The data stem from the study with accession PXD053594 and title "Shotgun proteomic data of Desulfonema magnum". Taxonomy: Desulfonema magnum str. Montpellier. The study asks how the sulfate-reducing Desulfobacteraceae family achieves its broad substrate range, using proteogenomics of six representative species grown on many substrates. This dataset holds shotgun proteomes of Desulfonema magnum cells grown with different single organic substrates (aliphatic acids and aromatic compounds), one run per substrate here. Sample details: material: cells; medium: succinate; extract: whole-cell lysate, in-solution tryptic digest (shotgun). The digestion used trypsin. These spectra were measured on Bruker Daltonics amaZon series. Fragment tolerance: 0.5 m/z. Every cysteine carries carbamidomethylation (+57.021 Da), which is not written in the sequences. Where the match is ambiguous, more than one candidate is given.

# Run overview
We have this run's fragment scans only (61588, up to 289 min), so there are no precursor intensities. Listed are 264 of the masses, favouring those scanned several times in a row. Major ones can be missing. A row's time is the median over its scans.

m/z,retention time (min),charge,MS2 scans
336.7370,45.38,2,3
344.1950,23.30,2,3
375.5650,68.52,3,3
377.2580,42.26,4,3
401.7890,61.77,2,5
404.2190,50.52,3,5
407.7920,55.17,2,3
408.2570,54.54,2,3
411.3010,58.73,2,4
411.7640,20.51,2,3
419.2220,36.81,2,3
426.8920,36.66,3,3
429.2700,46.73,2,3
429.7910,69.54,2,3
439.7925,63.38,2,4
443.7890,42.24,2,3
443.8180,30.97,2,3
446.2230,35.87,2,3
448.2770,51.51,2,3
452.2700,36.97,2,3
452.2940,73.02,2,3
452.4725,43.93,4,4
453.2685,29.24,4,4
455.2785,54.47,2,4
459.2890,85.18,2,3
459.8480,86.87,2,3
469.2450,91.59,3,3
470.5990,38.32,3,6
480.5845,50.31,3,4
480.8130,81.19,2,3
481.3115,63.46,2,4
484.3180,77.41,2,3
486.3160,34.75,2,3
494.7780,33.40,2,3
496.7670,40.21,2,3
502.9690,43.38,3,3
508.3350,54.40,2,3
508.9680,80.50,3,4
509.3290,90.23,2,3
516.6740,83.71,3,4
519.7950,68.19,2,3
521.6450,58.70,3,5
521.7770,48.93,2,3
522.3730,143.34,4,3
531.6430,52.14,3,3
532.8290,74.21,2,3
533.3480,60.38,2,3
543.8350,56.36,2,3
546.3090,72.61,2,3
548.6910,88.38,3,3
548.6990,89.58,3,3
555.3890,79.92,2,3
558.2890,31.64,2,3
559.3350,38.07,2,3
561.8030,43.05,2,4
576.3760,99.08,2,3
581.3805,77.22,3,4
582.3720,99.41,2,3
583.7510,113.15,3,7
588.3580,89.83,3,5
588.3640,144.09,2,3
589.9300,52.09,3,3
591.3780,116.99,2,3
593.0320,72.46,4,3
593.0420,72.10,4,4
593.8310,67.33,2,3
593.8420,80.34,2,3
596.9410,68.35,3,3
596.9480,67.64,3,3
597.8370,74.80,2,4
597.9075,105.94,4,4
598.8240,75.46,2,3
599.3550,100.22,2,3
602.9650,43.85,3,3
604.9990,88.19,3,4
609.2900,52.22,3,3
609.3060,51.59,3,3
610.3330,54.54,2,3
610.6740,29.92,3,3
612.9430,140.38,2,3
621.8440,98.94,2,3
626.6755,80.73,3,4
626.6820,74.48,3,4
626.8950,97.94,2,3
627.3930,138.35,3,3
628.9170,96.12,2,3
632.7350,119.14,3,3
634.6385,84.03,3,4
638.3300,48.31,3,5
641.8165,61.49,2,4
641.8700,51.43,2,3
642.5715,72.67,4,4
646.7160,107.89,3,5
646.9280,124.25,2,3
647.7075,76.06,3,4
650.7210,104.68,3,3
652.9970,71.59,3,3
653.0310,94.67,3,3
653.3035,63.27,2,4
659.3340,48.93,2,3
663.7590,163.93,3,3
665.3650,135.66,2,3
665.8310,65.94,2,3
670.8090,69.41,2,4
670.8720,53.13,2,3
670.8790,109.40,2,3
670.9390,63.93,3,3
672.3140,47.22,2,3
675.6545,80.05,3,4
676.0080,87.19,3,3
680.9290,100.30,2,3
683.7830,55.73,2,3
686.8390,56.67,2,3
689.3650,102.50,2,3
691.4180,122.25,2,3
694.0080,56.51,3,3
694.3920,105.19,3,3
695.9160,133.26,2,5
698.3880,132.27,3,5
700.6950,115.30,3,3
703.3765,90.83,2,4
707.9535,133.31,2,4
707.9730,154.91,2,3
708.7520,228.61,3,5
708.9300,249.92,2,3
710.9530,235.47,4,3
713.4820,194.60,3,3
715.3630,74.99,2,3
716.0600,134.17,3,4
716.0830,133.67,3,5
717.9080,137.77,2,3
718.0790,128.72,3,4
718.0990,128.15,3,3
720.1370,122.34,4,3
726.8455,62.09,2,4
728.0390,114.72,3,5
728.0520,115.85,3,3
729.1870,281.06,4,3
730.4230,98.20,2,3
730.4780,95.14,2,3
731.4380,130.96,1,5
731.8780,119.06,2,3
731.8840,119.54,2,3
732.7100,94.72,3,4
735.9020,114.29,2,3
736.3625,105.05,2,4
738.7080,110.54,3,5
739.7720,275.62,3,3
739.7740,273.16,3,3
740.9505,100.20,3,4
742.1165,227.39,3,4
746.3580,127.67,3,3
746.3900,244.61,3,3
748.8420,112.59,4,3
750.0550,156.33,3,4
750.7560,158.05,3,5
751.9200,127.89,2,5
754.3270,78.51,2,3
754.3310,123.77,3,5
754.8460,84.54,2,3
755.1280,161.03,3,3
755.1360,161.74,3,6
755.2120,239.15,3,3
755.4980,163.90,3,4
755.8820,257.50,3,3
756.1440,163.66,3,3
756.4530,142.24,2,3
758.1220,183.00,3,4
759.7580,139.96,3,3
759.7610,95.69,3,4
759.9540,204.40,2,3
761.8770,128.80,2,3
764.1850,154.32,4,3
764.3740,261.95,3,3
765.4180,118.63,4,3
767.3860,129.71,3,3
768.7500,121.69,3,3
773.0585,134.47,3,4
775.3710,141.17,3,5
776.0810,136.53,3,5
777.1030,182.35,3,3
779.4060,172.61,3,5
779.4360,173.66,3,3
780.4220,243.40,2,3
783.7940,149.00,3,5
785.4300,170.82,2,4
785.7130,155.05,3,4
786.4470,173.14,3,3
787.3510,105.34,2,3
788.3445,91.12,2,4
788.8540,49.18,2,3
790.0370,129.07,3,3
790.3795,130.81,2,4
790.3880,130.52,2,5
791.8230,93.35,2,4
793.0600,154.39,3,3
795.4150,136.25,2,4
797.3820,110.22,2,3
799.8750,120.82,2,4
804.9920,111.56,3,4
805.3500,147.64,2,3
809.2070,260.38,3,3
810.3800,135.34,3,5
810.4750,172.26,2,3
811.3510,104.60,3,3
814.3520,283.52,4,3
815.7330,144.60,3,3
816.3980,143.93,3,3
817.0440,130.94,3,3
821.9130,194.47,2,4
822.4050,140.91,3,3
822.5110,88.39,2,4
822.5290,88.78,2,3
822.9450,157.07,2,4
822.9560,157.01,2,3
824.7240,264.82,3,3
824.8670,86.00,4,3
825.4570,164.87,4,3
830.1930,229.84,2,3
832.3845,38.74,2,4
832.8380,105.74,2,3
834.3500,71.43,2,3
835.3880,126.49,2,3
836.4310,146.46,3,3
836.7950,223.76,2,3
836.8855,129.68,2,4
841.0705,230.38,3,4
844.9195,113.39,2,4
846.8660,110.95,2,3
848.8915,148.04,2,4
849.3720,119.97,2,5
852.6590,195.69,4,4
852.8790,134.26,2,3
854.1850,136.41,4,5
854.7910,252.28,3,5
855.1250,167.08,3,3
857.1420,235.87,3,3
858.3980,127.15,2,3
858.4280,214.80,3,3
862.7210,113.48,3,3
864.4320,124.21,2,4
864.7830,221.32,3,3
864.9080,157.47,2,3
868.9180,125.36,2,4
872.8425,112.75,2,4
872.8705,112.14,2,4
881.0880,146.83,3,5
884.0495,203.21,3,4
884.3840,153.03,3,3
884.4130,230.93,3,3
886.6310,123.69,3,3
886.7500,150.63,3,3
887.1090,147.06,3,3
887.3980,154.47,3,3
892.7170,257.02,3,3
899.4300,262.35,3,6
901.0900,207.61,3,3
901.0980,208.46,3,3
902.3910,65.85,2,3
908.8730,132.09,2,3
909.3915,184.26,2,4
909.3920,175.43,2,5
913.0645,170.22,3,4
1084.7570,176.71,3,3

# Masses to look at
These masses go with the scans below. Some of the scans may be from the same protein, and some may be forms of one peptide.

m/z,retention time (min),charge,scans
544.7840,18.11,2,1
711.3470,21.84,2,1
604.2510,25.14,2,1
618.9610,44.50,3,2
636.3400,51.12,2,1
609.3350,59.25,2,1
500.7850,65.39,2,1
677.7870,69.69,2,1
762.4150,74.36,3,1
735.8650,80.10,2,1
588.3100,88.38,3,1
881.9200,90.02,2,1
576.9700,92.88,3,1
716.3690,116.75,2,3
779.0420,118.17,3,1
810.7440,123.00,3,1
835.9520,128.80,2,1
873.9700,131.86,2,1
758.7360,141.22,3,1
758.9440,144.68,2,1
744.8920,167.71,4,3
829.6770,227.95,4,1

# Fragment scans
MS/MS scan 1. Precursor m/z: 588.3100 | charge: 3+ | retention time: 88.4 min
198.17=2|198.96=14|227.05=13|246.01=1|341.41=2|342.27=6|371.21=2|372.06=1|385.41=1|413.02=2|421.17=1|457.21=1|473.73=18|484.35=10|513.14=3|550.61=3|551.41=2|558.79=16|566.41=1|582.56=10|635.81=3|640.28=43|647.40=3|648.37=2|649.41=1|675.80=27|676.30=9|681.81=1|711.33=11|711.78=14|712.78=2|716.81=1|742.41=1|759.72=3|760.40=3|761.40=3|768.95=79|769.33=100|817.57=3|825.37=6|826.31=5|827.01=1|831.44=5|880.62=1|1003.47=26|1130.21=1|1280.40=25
Ion assignments: y14 2+ (769.33), y11 2+ (640.28), y12 2+ (675.80), y9 (1003.47), y8 2+ (473.73), y10 2+ (558.79), y13 2+ (711.78), b2 (227.05), precursor-H2O 3+ (582.56), b5 (484.35), b3 (342.27), y15 2+ (825.37), y7 (831.44), b6 (647.40), b8 (817.57), y14 3+ (513.14)
Peptide matches: {"ILDAAYIGDEHYGVAR": 0.99}
Source protein: ATP synthase subunit beta (atpD, A0A975BXK7)

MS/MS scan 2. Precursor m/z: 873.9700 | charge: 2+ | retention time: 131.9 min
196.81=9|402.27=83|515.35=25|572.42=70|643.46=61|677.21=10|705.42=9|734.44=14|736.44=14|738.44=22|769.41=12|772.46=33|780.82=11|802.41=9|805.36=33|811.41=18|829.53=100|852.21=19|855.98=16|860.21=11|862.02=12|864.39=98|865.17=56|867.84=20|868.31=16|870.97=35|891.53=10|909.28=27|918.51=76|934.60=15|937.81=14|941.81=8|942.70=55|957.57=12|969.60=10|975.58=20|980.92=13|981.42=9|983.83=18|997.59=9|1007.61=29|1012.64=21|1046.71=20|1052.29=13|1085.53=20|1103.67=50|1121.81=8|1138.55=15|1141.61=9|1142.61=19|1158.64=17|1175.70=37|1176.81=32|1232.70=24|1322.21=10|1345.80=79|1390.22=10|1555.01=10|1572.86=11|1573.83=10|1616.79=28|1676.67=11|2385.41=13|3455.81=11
Ion assignments: y8 (829.53), y3 (402.27), b13 (1345.80), b8 (918.51), y5 (572.42), y6 (643.46), y9 (942.70), b11 (1175.70), b7 (805.36), y7 (772.46), b11 M+1 (1176.81), y4 (515.35), b12 (1232.70), b9 (975.58), y8-H2O (811.41), b11-NH3 (1158.64), b6 (734.44), b9-H2O (957.57), b15 (1572.86), b15 M+1 (1573.83), b15-H2O (1555.01), y11 (1141.61)
Peptide matches: {"LYEVTQALGEAGINLR": 0.99}
Source protein: ACT domain-containing protein (dnm_025920, A0A975BJN9)

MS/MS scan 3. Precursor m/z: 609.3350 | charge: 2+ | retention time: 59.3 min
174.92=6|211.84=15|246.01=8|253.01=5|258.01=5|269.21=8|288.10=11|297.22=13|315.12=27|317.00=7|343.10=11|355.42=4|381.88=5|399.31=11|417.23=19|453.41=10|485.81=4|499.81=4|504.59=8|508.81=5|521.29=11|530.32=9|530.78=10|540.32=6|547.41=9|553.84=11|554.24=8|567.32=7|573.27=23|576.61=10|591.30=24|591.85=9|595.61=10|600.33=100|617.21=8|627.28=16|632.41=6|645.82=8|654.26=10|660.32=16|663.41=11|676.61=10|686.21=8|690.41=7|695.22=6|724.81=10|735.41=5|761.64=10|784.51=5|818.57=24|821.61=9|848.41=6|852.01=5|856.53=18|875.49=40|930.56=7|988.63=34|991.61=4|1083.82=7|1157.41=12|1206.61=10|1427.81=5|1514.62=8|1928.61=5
Ion assignments: precursor-H2O 2+ (600.33), y9 (875.49), y10 (988.63), a4 (315.12), y8 (818.57), y5 (573.27), y3 (417.23), b8-H2O (627.28), y6 (660.32), b4 (343.10), y11-H2O 2+ (521.29), y2 (288.10), y3-H2O (399.31), y7 (761.64), y11 2+ (530.78), a8 (617.21), b11 (930.56), y1 (174.92), b7-H2O (540.32), y10-H2O 2+ (485.81)
Peptide matches: {"ASAIGGTSGVELR": 0.99}
Source protein: Ion-translocating oxidoreductase complex, subunit C (rnfC2, A0A975GSK6)

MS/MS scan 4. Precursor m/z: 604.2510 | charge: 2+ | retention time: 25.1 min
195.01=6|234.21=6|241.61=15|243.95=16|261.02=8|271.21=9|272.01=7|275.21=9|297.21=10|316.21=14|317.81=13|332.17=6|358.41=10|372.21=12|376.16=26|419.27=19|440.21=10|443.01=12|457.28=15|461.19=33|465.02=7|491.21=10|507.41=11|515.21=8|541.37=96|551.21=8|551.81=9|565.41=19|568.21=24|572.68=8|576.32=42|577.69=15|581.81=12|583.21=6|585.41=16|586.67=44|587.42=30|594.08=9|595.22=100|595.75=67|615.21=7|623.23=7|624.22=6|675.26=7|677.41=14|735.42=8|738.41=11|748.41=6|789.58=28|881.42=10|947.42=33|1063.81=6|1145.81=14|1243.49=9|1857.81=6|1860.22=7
Ion assignments: precursor-H2O 2+ (595.22), y5 (576.32), y9 (947.42), y4 (461.19), y7 (789.58), b4 (419.27), y2 (275.21), b5-H2O (515.21), b2 (261.02), y6 (675.26), b6-NH3 (615.21), y3 (332.17)
Peptide matches: {"MEGTNVDEGQK": 0.99}
Source protein: Succinate--CoA ligase [ADP-forming] subunit beta (sucC2, A0A975GQF9)

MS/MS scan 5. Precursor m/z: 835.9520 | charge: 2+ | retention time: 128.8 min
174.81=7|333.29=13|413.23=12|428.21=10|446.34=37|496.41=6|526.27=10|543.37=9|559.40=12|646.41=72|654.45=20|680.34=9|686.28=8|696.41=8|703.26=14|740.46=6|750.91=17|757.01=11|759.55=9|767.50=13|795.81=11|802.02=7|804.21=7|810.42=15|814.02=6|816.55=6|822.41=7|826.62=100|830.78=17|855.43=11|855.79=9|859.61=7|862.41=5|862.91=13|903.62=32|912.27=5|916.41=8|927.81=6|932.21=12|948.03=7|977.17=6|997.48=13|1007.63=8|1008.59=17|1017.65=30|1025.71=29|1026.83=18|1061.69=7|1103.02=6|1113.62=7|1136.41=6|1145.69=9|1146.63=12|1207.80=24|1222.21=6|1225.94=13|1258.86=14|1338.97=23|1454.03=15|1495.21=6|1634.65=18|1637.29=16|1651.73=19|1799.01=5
Ion assignments: precursor-H2O 2+ (826.62), y6 (646.41), y4 (446.34), y9 (903.62), y10 (1017.65), b10 (1025.71), b12-H2O (1207.80), b13 (1338.97), b6 (654.45), b10 M+1 (1026.83), b10-NH3 (1008.59), y14 2+ (750.91), b14 (1454.03), y12 (1258.86), y3 (333.29), y5 (559.40), b4 (413.23), b8 (855.43), y11 (1145.69), y7 (759.55), b10-H2O (1007.63), y8 (816.55), a7 (740.46)
Peptide matches: {"AVEILQNSGISILDAK": 0.99}
Source protein: ACT domain-containing protein (dnm_025920, A0A975BJN9)

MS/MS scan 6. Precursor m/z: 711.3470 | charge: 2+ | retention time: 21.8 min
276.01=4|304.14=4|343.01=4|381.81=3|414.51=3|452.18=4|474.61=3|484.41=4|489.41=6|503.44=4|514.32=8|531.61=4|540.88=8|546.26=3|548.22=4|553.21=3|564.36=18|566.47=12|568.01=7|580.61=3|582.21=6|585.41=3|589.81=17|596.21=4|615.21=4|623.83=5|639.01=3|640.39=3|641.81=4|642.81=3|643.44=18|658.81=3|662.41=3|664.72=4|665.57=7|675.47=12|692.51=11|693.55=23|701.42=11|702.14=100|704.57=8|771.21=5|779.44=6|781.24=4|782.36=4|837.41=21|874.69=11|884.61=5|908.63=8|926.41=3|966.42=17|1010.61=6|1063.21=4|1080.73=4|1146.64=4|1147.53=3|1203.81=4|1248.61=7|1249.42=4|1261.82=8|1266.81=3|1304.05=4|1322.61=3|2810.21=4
Ion assignments: precursor-H2O 2+ (702.14), y7 (837.41), y5 (643.44), y10 2+ (589.81), y8 (966.42), b9 (908.63), y4 (514.32), b8 (779.44), b11 (1146.64), b6 (585.41), y11 2+ (640.39), b11 M+1 (1147.53)
Peptide matches: {"AATVIEGHETHTR": 0.99}
Source protein: Glyceraldehyde-3-phosphate dehydrogenase (gapB, A0A975BXS3)

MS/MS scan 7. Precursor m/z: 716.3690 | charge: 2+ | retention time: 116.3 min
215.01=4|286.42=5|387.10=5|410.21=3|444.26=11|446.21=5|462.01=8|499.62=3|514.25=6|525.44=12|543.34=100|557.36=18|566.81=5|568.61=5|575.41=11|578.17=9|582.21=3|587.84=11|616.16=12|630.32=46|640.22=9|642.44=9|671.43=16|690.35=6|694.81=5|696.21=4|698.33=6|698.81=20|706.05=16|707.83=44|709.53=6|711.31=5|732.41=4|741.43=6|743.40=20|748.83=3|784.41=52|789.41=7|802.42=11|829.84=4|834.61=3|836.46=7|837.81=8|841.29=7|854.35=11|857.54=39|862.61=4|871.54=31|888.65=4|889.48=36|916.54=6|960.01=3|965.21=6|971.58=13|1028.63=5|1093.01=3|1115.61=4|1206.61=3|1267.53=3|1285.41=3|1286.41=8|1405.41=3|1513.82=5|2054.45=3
Ion assignments: y5 (543.34), b8-H2O (784.41), y6 (630.32), precursor-H2O 2+ (707.83), y8 (857.54), b9 (889.48), b9-H2O (871.54), y7 (743.40), b6-H2O (557.36), b7-H2O (671.43), y12 2+ (616.16), y5-H2O (525.44), b8 (802.42), b6 (575.41), y11 2+ (587.84), b5-H2O (444.26), y10 2+ (514.25), y4 (446.21), b4-H2O (387.10), b13-H2O (1267.53)
Peptide matches: {"EAGFGLNLSPPAMK": 0.99}
Source protein: Succinate--CoA ligase [ADP-forming] subunit beta (sucC2, A0A975GQF9)

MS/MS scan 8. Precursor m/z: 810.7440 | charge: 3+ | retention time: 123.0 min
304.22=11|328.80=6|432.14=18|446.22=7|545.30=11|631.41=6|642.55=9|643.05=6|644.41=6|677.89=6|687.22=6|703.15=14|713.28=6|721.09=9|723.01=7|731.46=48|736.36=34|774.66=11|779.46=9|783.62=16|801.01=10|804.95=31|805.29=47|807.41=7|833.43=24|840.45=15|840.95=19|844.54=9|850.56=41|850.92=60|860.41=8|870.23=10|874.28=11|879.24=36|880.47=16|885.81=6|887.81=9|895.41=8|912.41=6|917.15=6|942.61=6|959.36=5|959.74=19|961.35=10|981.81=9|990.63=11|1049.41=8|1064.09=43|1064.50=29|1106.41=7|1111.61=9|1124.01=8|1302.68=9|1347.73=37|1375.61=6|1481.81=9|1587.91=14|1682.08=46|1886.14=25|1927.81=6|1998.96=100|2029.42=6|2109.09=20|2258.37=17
Ion assignments: b19 (1998.96), b16 2+ (850.92), y6 (731.46), b20 2+ (1064.09), b17 2+ (879.24), b14 2+ (736.36), precursor-H2O 3+ (804.95), b18 (1886.14), b20-H2O (2109.09), y8 (959.74), y3 or b8 2+ (432.14), b9 (990.63), y4 (545.30), y2 (304.22), b17-H2O 2+ (870.23), y13 2+ (721.09), b6 or b12-H2O 2+ (642.55), y10-H2O (1111.61), y7 (844.54), y16 2+ (895.41), b13-H2O 2+ (677.89), y6-H2O (713.28), y8-NH3 (942.61), b13 2+ (687.22)
Peptide matches: {"RMPSAVGYQPTLAVDLGELQER": 0.90}
Source protein: ATP synthase subunit beta (atpD, A0A975BXK7)

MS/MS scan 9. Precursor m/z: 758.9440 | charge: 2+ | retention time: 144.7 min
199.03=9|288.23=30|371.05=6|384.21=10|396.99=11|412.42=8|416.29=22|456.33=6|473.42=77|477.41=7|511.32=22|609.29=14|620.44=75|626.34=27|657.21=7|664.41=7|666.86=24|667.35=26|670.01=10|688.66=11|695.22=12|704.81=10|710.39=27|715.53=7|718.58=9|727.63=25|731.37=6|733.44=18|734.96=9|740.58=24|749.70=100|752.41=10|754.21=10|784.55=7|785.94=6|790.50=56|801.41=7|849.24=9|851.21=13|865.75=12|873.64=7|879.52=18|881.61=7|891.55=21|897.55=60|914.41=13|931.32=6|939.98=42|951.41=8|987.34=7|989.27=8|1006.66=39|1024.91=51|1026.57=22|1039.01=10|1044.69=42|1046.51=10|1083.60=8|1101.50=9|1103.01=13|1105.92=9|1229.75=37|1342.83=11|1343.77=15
Ion assignments: precursor-H2O 2+ (749.70), y4 (473.42), y5 (620.44), b9 (897.55), y7 (790.50), b10 (1044.69), y9 (1006.66), b12 (1229.75), y2 (288.23), b6 (626.34), b7-NH3 (710.39), y12 2+ (666.86), y3 (416.29), b5 (511.32), b10-H2O (1026.57), y8 (891.55), b9-H2O (879.52), y6 (733.44), b6-NH3 (609.29), b13 (1342.83), a4 (384.21), b11 (1101.50), b11-H2O (1083.60), b4 (412.42), b8 (784.55), y6-H2O (715.53), y8-H2O (873.64), y4-NH3 (456.33)
Peptide matches: {"ALNLVDTGLFGQLR": 0.99}
Source protein: ACT domain-containing protein (dnm_025920, A0A975BJN9)

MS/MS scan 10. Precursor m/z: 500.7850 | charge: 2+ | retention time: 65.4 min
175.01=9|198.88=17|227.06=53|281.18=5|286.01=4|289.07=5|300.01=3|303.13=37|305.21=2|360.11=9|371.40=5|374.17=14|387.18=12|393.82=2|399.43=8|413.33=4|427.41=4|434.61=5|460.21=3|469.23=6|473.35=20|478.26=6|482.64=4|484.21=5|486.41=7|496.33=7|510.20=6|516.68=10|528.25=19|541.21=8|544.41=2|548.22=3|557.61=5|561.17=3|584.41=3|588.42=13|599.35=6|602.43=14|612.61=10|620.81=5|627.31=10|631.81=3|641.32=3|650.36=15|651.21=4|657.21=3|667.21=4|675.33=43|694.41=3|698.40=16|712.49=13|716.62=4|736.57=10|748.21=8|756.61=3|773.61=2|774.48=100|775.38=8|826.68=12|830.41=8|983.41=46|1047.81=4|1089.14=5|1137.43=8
Ion assignments: y8 (774.48), b2 (227.06), y7 (675.33), y3 (303.13), y5 (473.35), b5 (528.25), b7 (698.40), y4 (374.17), y6 (588.42), b9 (826.68), b6 (627.31), y1 (175.01), y8 M+1 (775.38), a6 (599.35), b5-H2O (510.20), b4 (413.33), y7-H2O (657.21)
Peptide matches: {"LLVSDVAGAR": 0.99}
Source protein: ACT domain-containing protein (dnm_025920, A0A975BJN9)

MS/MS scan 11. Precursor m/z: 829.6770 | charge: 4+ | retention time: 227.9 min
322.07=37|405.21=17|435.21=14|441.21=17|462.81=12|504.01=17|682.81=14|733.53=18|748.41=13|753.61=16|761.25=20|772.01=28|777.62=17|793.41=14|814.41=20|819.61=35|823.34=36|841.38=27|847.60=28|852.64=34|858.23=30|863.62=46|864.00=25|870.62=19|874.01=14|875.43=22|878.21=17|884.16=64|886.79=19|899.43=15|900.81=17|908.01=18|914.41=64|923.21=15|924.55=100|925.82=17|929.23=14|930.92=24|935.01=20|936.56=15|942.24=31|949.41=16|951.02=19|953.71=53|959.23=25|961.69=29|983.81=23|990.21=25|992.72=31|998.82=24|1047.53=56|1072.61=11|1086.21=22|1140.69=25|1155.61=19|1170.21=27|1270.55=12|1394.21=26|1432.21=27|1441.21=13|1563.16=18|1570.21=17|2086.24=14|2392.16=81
Ion assignments: y7 (924.55), b22 (2392.16), b16 2+ (884.16), y2 (322.07), b15 2+ (819.61), b26-H2O 2+ (1432.21), y21 3+ (864.00), y24 3+ (959.23), y6 (777.62), a10 (899.43), y11 2+ (682.81), y3 (435.21), b26 2+ (1441.21), y7 2+ (462.81), b23 2+ (1270.55), b11-H2O (1072.61)
Peptide matches: {"VALSALTAAEYFRDEEGQDVLIFIDNIFR": 0.90}
Source protein: ATP synthase subunit beta (atpD, A0A975BXK7)

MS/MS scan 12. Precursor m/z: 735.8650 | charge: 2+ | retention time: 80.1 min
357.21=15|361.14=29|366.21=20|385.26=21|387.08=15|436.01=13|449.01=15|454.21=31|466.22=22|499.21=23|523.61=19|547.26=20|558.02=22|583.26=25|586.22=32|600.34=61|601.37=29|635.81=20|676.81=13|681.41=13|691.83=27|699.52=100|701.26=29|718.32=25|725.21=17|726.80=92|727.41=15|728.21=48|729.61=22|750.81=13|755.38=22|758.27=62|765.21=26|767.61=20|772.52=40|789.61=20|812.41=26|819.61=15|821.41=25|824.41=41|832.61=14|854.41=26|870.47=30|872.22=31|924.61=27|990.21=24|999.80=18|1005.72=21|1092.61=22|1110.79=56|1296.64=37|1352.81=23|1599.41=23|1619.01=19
Ion assignments: y6 (699.52), precursor-H2O 2+ (726.80), y11 2+ (600.34), b11 (1110.79), b8 (772.52), b13 (1296.64), b5-H2O (454.21), y8 (870.47), y3 (361.14), b6-H2O (583.26), b8-NH3 (755.38), b11-H2O (1092.61), b4 (385.26), a4 (357.21), y8 2+ (436.01), y6-H2O (681.41)
Peptide matches: {"ASIISEGNPLQGER": 0.99}
Source protein: Heterodisulfide reductase, subunit B (bamD, A0A975BSJ4)

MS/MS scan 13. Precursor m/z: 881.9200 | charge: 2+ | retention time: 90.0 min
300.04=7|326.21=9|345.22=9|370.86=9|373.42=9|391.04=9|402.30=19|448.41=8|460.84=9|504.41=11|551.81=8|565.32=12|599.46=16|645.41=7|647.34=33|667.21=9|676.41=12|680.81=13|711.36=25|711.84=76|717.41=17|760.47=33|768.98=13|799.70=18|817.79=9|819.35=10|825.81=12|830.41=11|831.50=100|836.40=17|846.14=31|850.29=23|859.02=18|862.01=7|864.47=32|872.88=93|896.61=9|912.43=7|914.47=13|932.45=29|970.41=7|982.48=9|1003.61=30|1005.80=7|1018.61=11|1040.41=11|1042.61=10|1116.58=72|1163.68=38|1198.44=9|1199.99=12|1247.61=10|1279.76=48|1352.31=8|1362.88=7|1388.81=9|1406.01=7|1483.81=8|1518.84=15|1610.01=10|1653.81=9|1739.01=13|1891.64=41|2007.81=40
The same neutral mass as scan 1, in a different charge state, but 2 min later. Shared peaks include that scan's b6, y7, y9, y13 2+ and y14 2+.
Ion assignments: y7 (831.50), precursor-H2O 2+ (872.88), y13 2+ (711.84), y10 (1116.58), y11 (1279.76), b6 (647.34), b7 (760.47), y9 (1003.61), b9 (932.45), y4 (402.30), y14-H2O (1518.84), y14 2+ (768.98), b9-H2O (914.47), y5 (565.32), y3 (345.22)
Peptide matches: {"ILDAAYIGDEHYGVAR": 0.99}
Source protein: ATP synthase subunit beta (atpD, A0A975BXK7)

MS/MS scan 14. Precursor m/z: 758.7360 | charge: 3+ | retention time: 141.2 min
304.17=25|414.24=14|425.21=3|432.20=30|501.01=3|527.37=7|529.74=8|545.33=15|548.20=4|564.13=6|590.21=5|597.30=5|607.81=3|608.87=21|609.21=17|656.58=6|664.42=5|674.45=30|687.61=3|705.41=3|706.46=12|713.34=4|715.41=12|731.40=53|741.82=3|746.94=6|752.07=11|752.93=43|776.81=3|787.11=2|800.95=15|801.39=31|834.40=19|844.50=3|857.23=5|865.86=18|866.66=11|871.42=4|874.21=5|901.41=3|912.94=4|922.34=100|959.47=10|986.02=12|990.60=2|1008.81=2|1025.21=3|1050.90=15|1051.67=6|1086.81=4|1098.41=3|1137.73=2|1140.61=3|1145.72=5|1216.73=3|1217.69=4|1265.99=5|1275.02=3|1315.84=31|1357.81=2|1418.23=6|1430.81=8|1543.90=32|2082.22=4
Against scan 8, this peptide measures about 156.02 Da lighter. Recurring here: that scan's y2, y4, y6, y7 and y8. Moved by the same mass, divided by the ion's charge: scan 8's b9 to 834.40 (b8 here), b13 2+ to 608.87 (b12 2+ here), b17 2+ to 801.39 (b16 2+ here), b20 2+ to 986.02 (b19 2+ here).
Ion assignments: b18 2+ (922.34), y6 (731.40), precursor-H2O 3+ (752.93), b15 (1543.90), b13 (1315.84), b16 2+ (801.39), y5 (674.45), y3 (432.20), y2 (304.17), b12 2+ (608.87), b8 (834.40), b17 2+ (865.86), y4 (545.33), b20 2+ (1050.90), y3-H2O (414.24), b7 (706.46), b19 2+ (986.02), y8 (959.47), b14 (1430.81), y9 2+ (529.74), y4-H2O (527.37), b11 (1145.72), b18-H2O 2+ (912.94), y6-H2O (713.34), b12 (1216.73), y7 (844.50)
Peptide matches: {"MPSAVGYQPTLAVDLGELQER": 0.99}
Source protein: ATP synthase subunit beta (atpD, A0A975BXK7)

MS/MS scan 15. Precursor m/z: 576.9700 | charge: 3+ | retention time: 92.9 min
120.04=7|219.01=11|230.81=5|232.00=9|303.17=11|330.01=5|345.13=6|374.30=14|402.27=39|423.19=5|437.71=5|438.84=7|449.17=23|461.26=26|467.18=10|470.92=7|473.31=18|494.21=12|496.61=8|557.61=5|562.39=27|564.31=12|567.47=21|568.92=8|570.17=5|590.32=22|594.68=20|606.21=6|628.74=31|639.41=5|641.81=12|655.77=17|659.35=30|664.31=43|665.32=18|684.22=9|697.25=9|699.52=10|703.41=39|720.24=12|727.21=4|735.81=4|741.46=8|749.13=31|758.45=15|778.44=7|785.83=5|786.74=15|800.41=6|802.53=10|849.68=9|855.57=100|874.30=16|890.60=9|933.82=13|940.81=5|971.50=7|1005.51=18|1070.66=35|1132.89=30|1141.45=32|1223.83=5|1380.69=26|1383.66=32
Ion assignments: y9 (855.57), b13 2+ or y13 2+ (664.31), y4 or b4 (402.27), b10 (1070.66), b15 2+ (749.13), b12 2+ (628.74), y7 (659.35), y5 (473.31), b8 (874.30), y8 (758.45), a4 (374.30), y10 2+ (494.21), b11 2+ (564.31), y8-NH3 (741.46), b9 (971.50), y3 (345.13), b8 2+ (437.71)
Peptide matches: {"DTGKPIMMPVGEAGLGR": 0.99}
Source protein: ATP synthase subunit beta (atpD, A0A975BXK7)

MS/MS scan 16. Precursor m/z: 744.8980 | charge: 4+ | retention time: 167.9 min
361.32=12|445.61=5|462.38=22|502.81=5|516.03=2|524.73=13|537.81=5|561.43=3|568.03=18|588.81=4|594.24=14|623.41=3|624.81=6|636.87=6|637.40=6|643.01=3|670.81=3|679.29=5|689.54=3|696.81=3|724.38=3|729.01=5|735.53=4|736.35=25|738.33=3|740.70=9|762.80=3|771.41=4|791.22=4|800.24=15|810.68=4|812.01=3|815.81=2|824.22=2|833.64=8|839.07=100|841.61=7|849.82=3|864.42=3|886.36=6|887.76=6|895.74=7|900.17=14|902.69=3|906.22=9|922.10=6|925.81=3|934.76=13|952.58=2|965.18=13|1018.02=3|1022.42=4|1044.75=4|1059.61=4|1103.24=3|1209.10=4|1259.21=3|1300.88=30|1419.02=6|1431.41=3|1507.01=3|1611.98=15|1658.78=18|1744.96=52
Ion assignments: y15 2+ (839.07), b11 (1300.88), b13 2+ (736.35), y4 (462.38), y15-H2O (1658.78), b14 2+ or b21-H2O 3+ (800.24), b24-H2O 3+ (900.17), b10 2+ (594.24), y9 2+ (524.73), b17 2+ (965.18), y3 (361.32), b24 3+ (906.22), precursor-H2O 4+ (740.70), y16 2+ (895.74), y14 2+ (810.68), y6 (689.54), y5 (561.43)
Peptide matches: {"YKELQDIIAILGIEELSDEDKVTVSR": 0.99}
Source protein: ATP synthase subunit beta (atpD, A0A975BXK7)

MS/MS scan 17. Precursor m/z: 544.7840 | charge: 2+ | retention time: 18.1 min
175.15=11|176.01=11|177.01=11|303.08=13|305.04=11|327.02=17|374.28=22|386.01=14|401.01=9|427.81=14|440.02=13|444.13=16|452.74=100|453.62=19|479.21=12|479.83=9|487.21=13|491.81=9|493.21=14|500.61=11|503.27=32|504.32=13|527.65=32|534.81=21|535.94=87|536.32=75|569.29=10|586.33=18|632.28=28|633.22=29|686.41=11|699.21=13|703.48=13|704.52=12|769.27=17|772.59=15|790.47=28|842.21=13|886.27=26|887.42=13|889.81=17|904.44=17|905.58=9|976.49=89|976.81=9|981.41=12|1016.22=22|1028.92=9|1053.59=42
Ion assignments: y8 2+ (452.74), precursor-H2O 2+ (535.94), y4 (503.27), y7 (790.47), y5 (632.28), y3 (374.28), b6 (586.33), b8-NH3 (769.27), y8 (904.44), b4 (386.01), y6 (703.48), y2 (303.08), y4 M+1 (504.32), y1 (175.15), y6-NH3 (686.41), b6-NH3 (569.29), y8 M+1 (905.58)
Peptide matches: {"LANSAEEAKR": 0.99}
Source protein: Succinate--CoA ligase [ADP-forming] subunit beta (sucC2, A0A975GQF9)

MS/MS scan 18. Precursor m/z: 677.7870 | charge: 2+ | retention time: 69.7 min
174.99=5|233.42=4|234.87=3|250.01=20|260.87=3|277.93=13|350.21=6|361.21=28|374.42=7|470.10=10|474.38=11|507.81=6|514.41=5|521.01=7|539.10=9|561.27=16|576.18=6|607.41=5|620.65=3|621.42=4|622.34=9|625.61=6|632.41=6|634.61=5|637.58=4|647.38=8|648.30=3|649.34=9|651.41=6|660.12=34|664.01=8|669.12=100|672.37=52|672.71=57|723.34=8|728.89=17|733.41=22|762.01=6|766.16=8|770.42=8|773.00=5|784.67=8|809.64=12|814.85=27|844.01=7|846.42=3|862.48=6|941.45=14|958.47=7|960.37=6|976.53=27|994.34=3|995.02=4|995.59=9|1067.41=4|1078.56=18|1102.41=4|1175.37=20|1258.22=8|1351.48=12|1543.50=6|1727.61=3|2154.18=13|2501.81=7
Ion assignments: precursor-H2O 2+ (669.12), y2 or b3-H2O (361.21), y8 (976.53), y6 (733.41), y4 (561.27), y3 (474.38), y9 2+ (539.10), b5 (622.34), y8-H2O (958.47), a6 (651.41), y7 (862.48), b9 (994.34)
Peptide matches: {"NYTNEGDSIWR": 0.99}
Source protein: succinate dehydrogenase (sdhA1, A0A975GNA3)

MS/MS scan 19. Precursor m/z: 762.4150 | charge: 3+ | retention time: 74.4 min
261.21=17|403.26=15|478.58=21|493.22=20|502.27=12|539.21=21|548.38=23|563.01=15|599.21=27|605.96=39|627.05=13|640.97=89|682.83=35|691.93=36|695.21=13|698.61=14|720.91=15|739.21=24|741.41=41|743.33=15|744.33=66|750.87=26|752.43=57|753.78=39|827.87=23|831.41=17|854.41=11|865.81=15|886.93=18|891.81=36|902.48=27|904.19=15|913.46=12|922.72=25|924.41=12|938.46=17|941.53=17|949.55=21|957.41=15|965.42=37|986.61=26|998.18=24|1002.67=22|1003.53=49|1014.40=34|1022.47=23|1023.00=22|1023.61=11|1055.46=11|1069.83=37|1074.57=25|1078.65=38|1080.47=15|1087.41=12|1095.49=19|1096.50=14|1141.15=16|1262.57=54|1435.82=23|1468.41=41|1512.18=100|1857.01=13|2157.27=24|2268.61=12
Ion assignments: y9 (1003.53), y6-NH3 or y14 2+ (741.41), b12 2+ (605.96), y21 2+ (1078.65), y19 2+ (965.42), b18 2+ (891.81), y8 (902.48), y9-NH3 (986.61), y10 (1074.57), b20 2+ (998.18), y20 2+ (1022.47), b17 2+ (827.87), b10 (1002.67), y17 2+ (886.93), b19 2+ (941.53), y3 (403.26), y4 (502.27), b21 2+ (1055.46)
Peptide matches: {"KILSASMATVHAATGSQQVLDR as its M+1 isotope": 0.99}
Source protein: Glyceraldehyde-3-phosphate dehydrogenase (gapB, A0A975BXS3)

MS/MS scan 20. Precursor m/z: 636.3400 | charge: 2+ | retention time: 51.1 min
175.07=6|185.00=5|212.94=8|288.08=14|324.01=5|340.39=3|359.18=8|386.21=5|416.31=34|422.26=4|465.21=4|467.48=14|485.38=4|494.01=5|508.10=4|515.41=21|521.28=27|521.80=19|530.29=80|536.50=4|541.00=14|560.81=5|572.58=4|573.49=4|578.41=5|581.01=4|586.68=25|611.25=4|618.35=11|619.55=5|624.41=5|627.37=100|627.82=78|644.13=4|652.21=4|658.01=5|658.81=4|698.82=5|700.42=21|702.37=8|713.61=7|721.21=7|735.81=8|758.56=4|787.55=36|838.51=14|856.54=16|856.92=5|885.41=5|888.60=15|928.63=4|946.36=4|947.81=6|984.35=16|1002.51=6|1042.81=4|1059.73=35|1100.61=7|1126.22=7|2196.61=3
Ion assignments: precursor-H2O 2+ (627.37), y12 2+ (530.29), y8 (787.55), y12 (1059.73), y4 (416.31), y12-H2O 2+ (521.28), y13 2+ (586.68), y5 (515.41), y7 (700.42), b10 (856.54), b12 (984.35), y9 (888.60), y2 (288.08), b10-H2O (838.51), b6-H2O (467.48), y3 (359.18), b2 (212.94), y11 (1002.51), y1 (175.07), b8-H2O (611.25), b7 (572.58), y10-NH3 (928.63), b6 (485.38)
Peptide matches: {"VIGGGTSGQVGAIR": 0.99}
Source protein: Small ribosomal subunit protein uS9 (rpsI, A0A975BVB0)

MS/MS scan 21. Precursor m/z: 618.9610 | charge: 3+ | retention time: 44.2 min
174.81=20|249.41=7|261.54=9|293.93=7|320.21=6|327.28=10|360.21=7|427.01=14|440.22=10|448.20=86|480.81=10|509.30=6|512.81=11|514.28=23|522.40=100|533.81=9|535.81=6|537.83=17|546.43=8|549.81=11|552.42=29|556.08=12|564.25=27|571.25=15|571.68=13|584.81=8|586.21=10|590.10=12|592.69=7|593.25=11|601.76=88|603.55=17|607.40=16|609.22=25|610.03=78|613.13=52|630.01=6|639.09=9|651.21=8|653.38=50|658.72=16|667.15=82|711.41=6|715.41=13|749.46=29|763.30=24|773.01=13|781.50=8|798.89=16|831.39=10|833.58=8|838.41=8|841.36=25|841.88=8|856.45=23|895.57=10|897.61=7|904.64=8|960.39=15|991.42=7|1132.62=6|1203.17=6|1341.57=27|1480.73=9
Ion assignments: y4 (522.40), b13 2+ (601.76), y12 3+ or y8 2+ (448.20), b14 2+ (667.15), precursor-H2O 3+ (613.13), y5 (653.38), y13 2+ (749.46), y12 (1341.57), b17 2+ (841.36), b16-H2O 2+ or y6-H2O (763.30), b6 (514.28), b12 2+ (537.83), b14-NH3 2+ or b14-H2O 2+ (658.72), y14 2+ (798.89), b10 (960.39), y16 3+ (571.25), y17 3+ (590.10), y9 2+ (512.81), y5 2+ (327.28), b9 (831.39), y8 (895.57), b10 2+ (480.81), y4 2+ (261.54), y13-NH3 (1480.73), y7 (838.41), b8-NH3 (651.21), y6 (781.50), b13-H2O 2+ (592.69), b11 2+ (509.30)
Peptide matches: {"SGGGVRPGYEGGQMPIHR": 0.99}
Source protein: Large ribosomal subunit protein uL15 (rplO, A0A975BHN2)

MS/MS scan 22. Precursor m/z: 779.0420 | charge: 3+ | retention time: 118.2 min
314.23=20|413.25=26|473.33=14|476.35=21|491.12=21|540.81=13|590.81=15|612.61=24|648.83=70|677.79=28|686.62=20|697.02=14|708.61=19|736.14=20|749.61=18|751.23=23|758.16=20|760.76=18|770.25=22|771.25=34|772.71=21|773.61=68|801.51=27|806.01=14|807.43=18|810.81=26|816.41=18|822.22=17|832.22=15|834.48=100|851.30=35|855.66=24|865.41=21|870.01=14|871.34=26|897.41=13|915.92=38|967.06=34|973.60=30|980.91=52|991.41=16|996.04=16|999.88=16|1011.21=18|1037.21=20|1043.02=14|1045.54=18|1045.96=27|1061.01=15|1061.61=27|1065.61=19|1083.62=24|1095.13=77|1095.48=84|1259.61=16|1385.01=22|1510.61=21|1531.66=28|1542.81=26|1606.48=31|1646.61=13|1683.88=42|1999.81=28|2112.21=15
Ion assignments: y7 (834.48), b20 2+ (1095.48), b17 2+ (915.92), b13 2+ (677.79), b19 2+ (1045.96), b4 (413.25), y14 2+ (810.81), b14 2+ (751.23), b3 (314.23), y7-H2O (816.41), b18 2+ (996.04), y11-NH3 (1259.61), y19 2+ (1061.01), y10 2+ (590.81), y9 2+ (540.81)
Peptide matches: {"TLVVCAADNDPVVFSNQCVVK": 0.90}
Source protein: Ion-translocating oxidoreductase complex, subunit C (rnfC2, A0A975GSK6)

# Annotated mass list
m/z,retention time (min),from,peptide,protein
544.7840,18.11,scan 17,LANSAEEAKR,sucC2
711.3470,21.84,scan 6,AATVIEGHETHTR,gapB
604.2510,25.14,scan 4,MEGTNVDEGQK,sucC2
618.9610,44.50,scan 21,SGGGVRPGYEGGQMPIHR,rplO
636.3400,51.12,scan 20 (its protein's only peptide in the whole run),VIGGGTSGQVGAIR,rpsI (rests on one peptide)
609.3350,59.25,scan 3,ASAIGGTSGVELR,rnfC2
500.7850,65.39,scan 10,LLVSDVAGAR,ACT domain-containing protein (A0A975BJN9)
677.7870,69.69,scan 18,NYTNEGDSIWR,sdhA1
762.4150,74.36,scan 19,KILSASMATVHAATGSQQVLDR as its M+1 isotope,gapB
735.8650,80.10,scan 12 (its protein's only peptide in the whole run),ASIISEGNPLQGER,bamD (rests on one peptide)
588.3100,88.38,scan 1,ILDAAYIGDEHYGVAR,atpD
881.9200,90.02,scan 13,ILDAAYIGDEHYGVAR,atpD
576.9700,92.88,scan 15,DTGKPIMMPVGEAGLGR,atpD
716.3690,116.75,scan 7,EAGFGLNLSPPAMK,sucC2
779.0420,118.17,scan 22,TLVVCAADNDPVVFSNQCVVK,rnfC2
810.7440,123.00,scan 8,RMPSAVGYQPTLAVDLGELQER,atpD
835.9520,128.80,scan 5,AVEILQNSGISILDAK,ACT domain-containing protein (A0A975BJN9)
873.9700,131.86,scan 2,LYEVTQALGEAGINLR,ACT domain-containing protein (A0A975BJN9)
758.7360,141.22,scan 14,MPSAVGYQPTLAVDLGELQER,atpD
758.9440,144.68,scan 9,ALNLVDTGLFGQLR,ACT domain-containing protein (A0A975BJN9)
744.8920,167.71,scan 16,YKELQDIIAILGIEELSDEDKVTVSR,atpD
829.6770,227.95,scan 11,VALSALTAAEYFRDEEGQDVLIFIDNIFR,atpD

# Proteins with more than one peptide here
- Scans 1, 8, 11, 13, 14, 15 and 16: 6 peptides of ATP synthase subunit beta (atpD, A0A975BXK7). These scans cover residues 78-94, 227-255, 269-290, 352-367 and 376-401 of its 471 residues.
- Scans 2, 5, 9 and 10: 4 peptides of ACT domain-containing protein (dnm_025920, A0A975BJN9). These scans cover residues 18-57 and 124-139 of its 148 residues.
- Scans 3 and 22: 2 peptides of Ion-translocating oxidoreductase complex, subunit C (rnfC2, A0A975GSK6). These scans cover residues 149-169 and 203-215 of its 430 residues.
- Scans 4, 7 and 17: 3 peptides of Succinate--CoA ligase [ADP-forming] subunit beta (sucC2, A0A975GQF9). These scans cover residues 62-71, 162-175 and 349-359 of its 386 residues.
- Scans 6 and 19: 2 peptides of Glyceraldehyde-3-phosphate dehydrogenase (gapB, A0A975BXS3). These scans cover residues 209-230 and 341-353 of its 415 residues.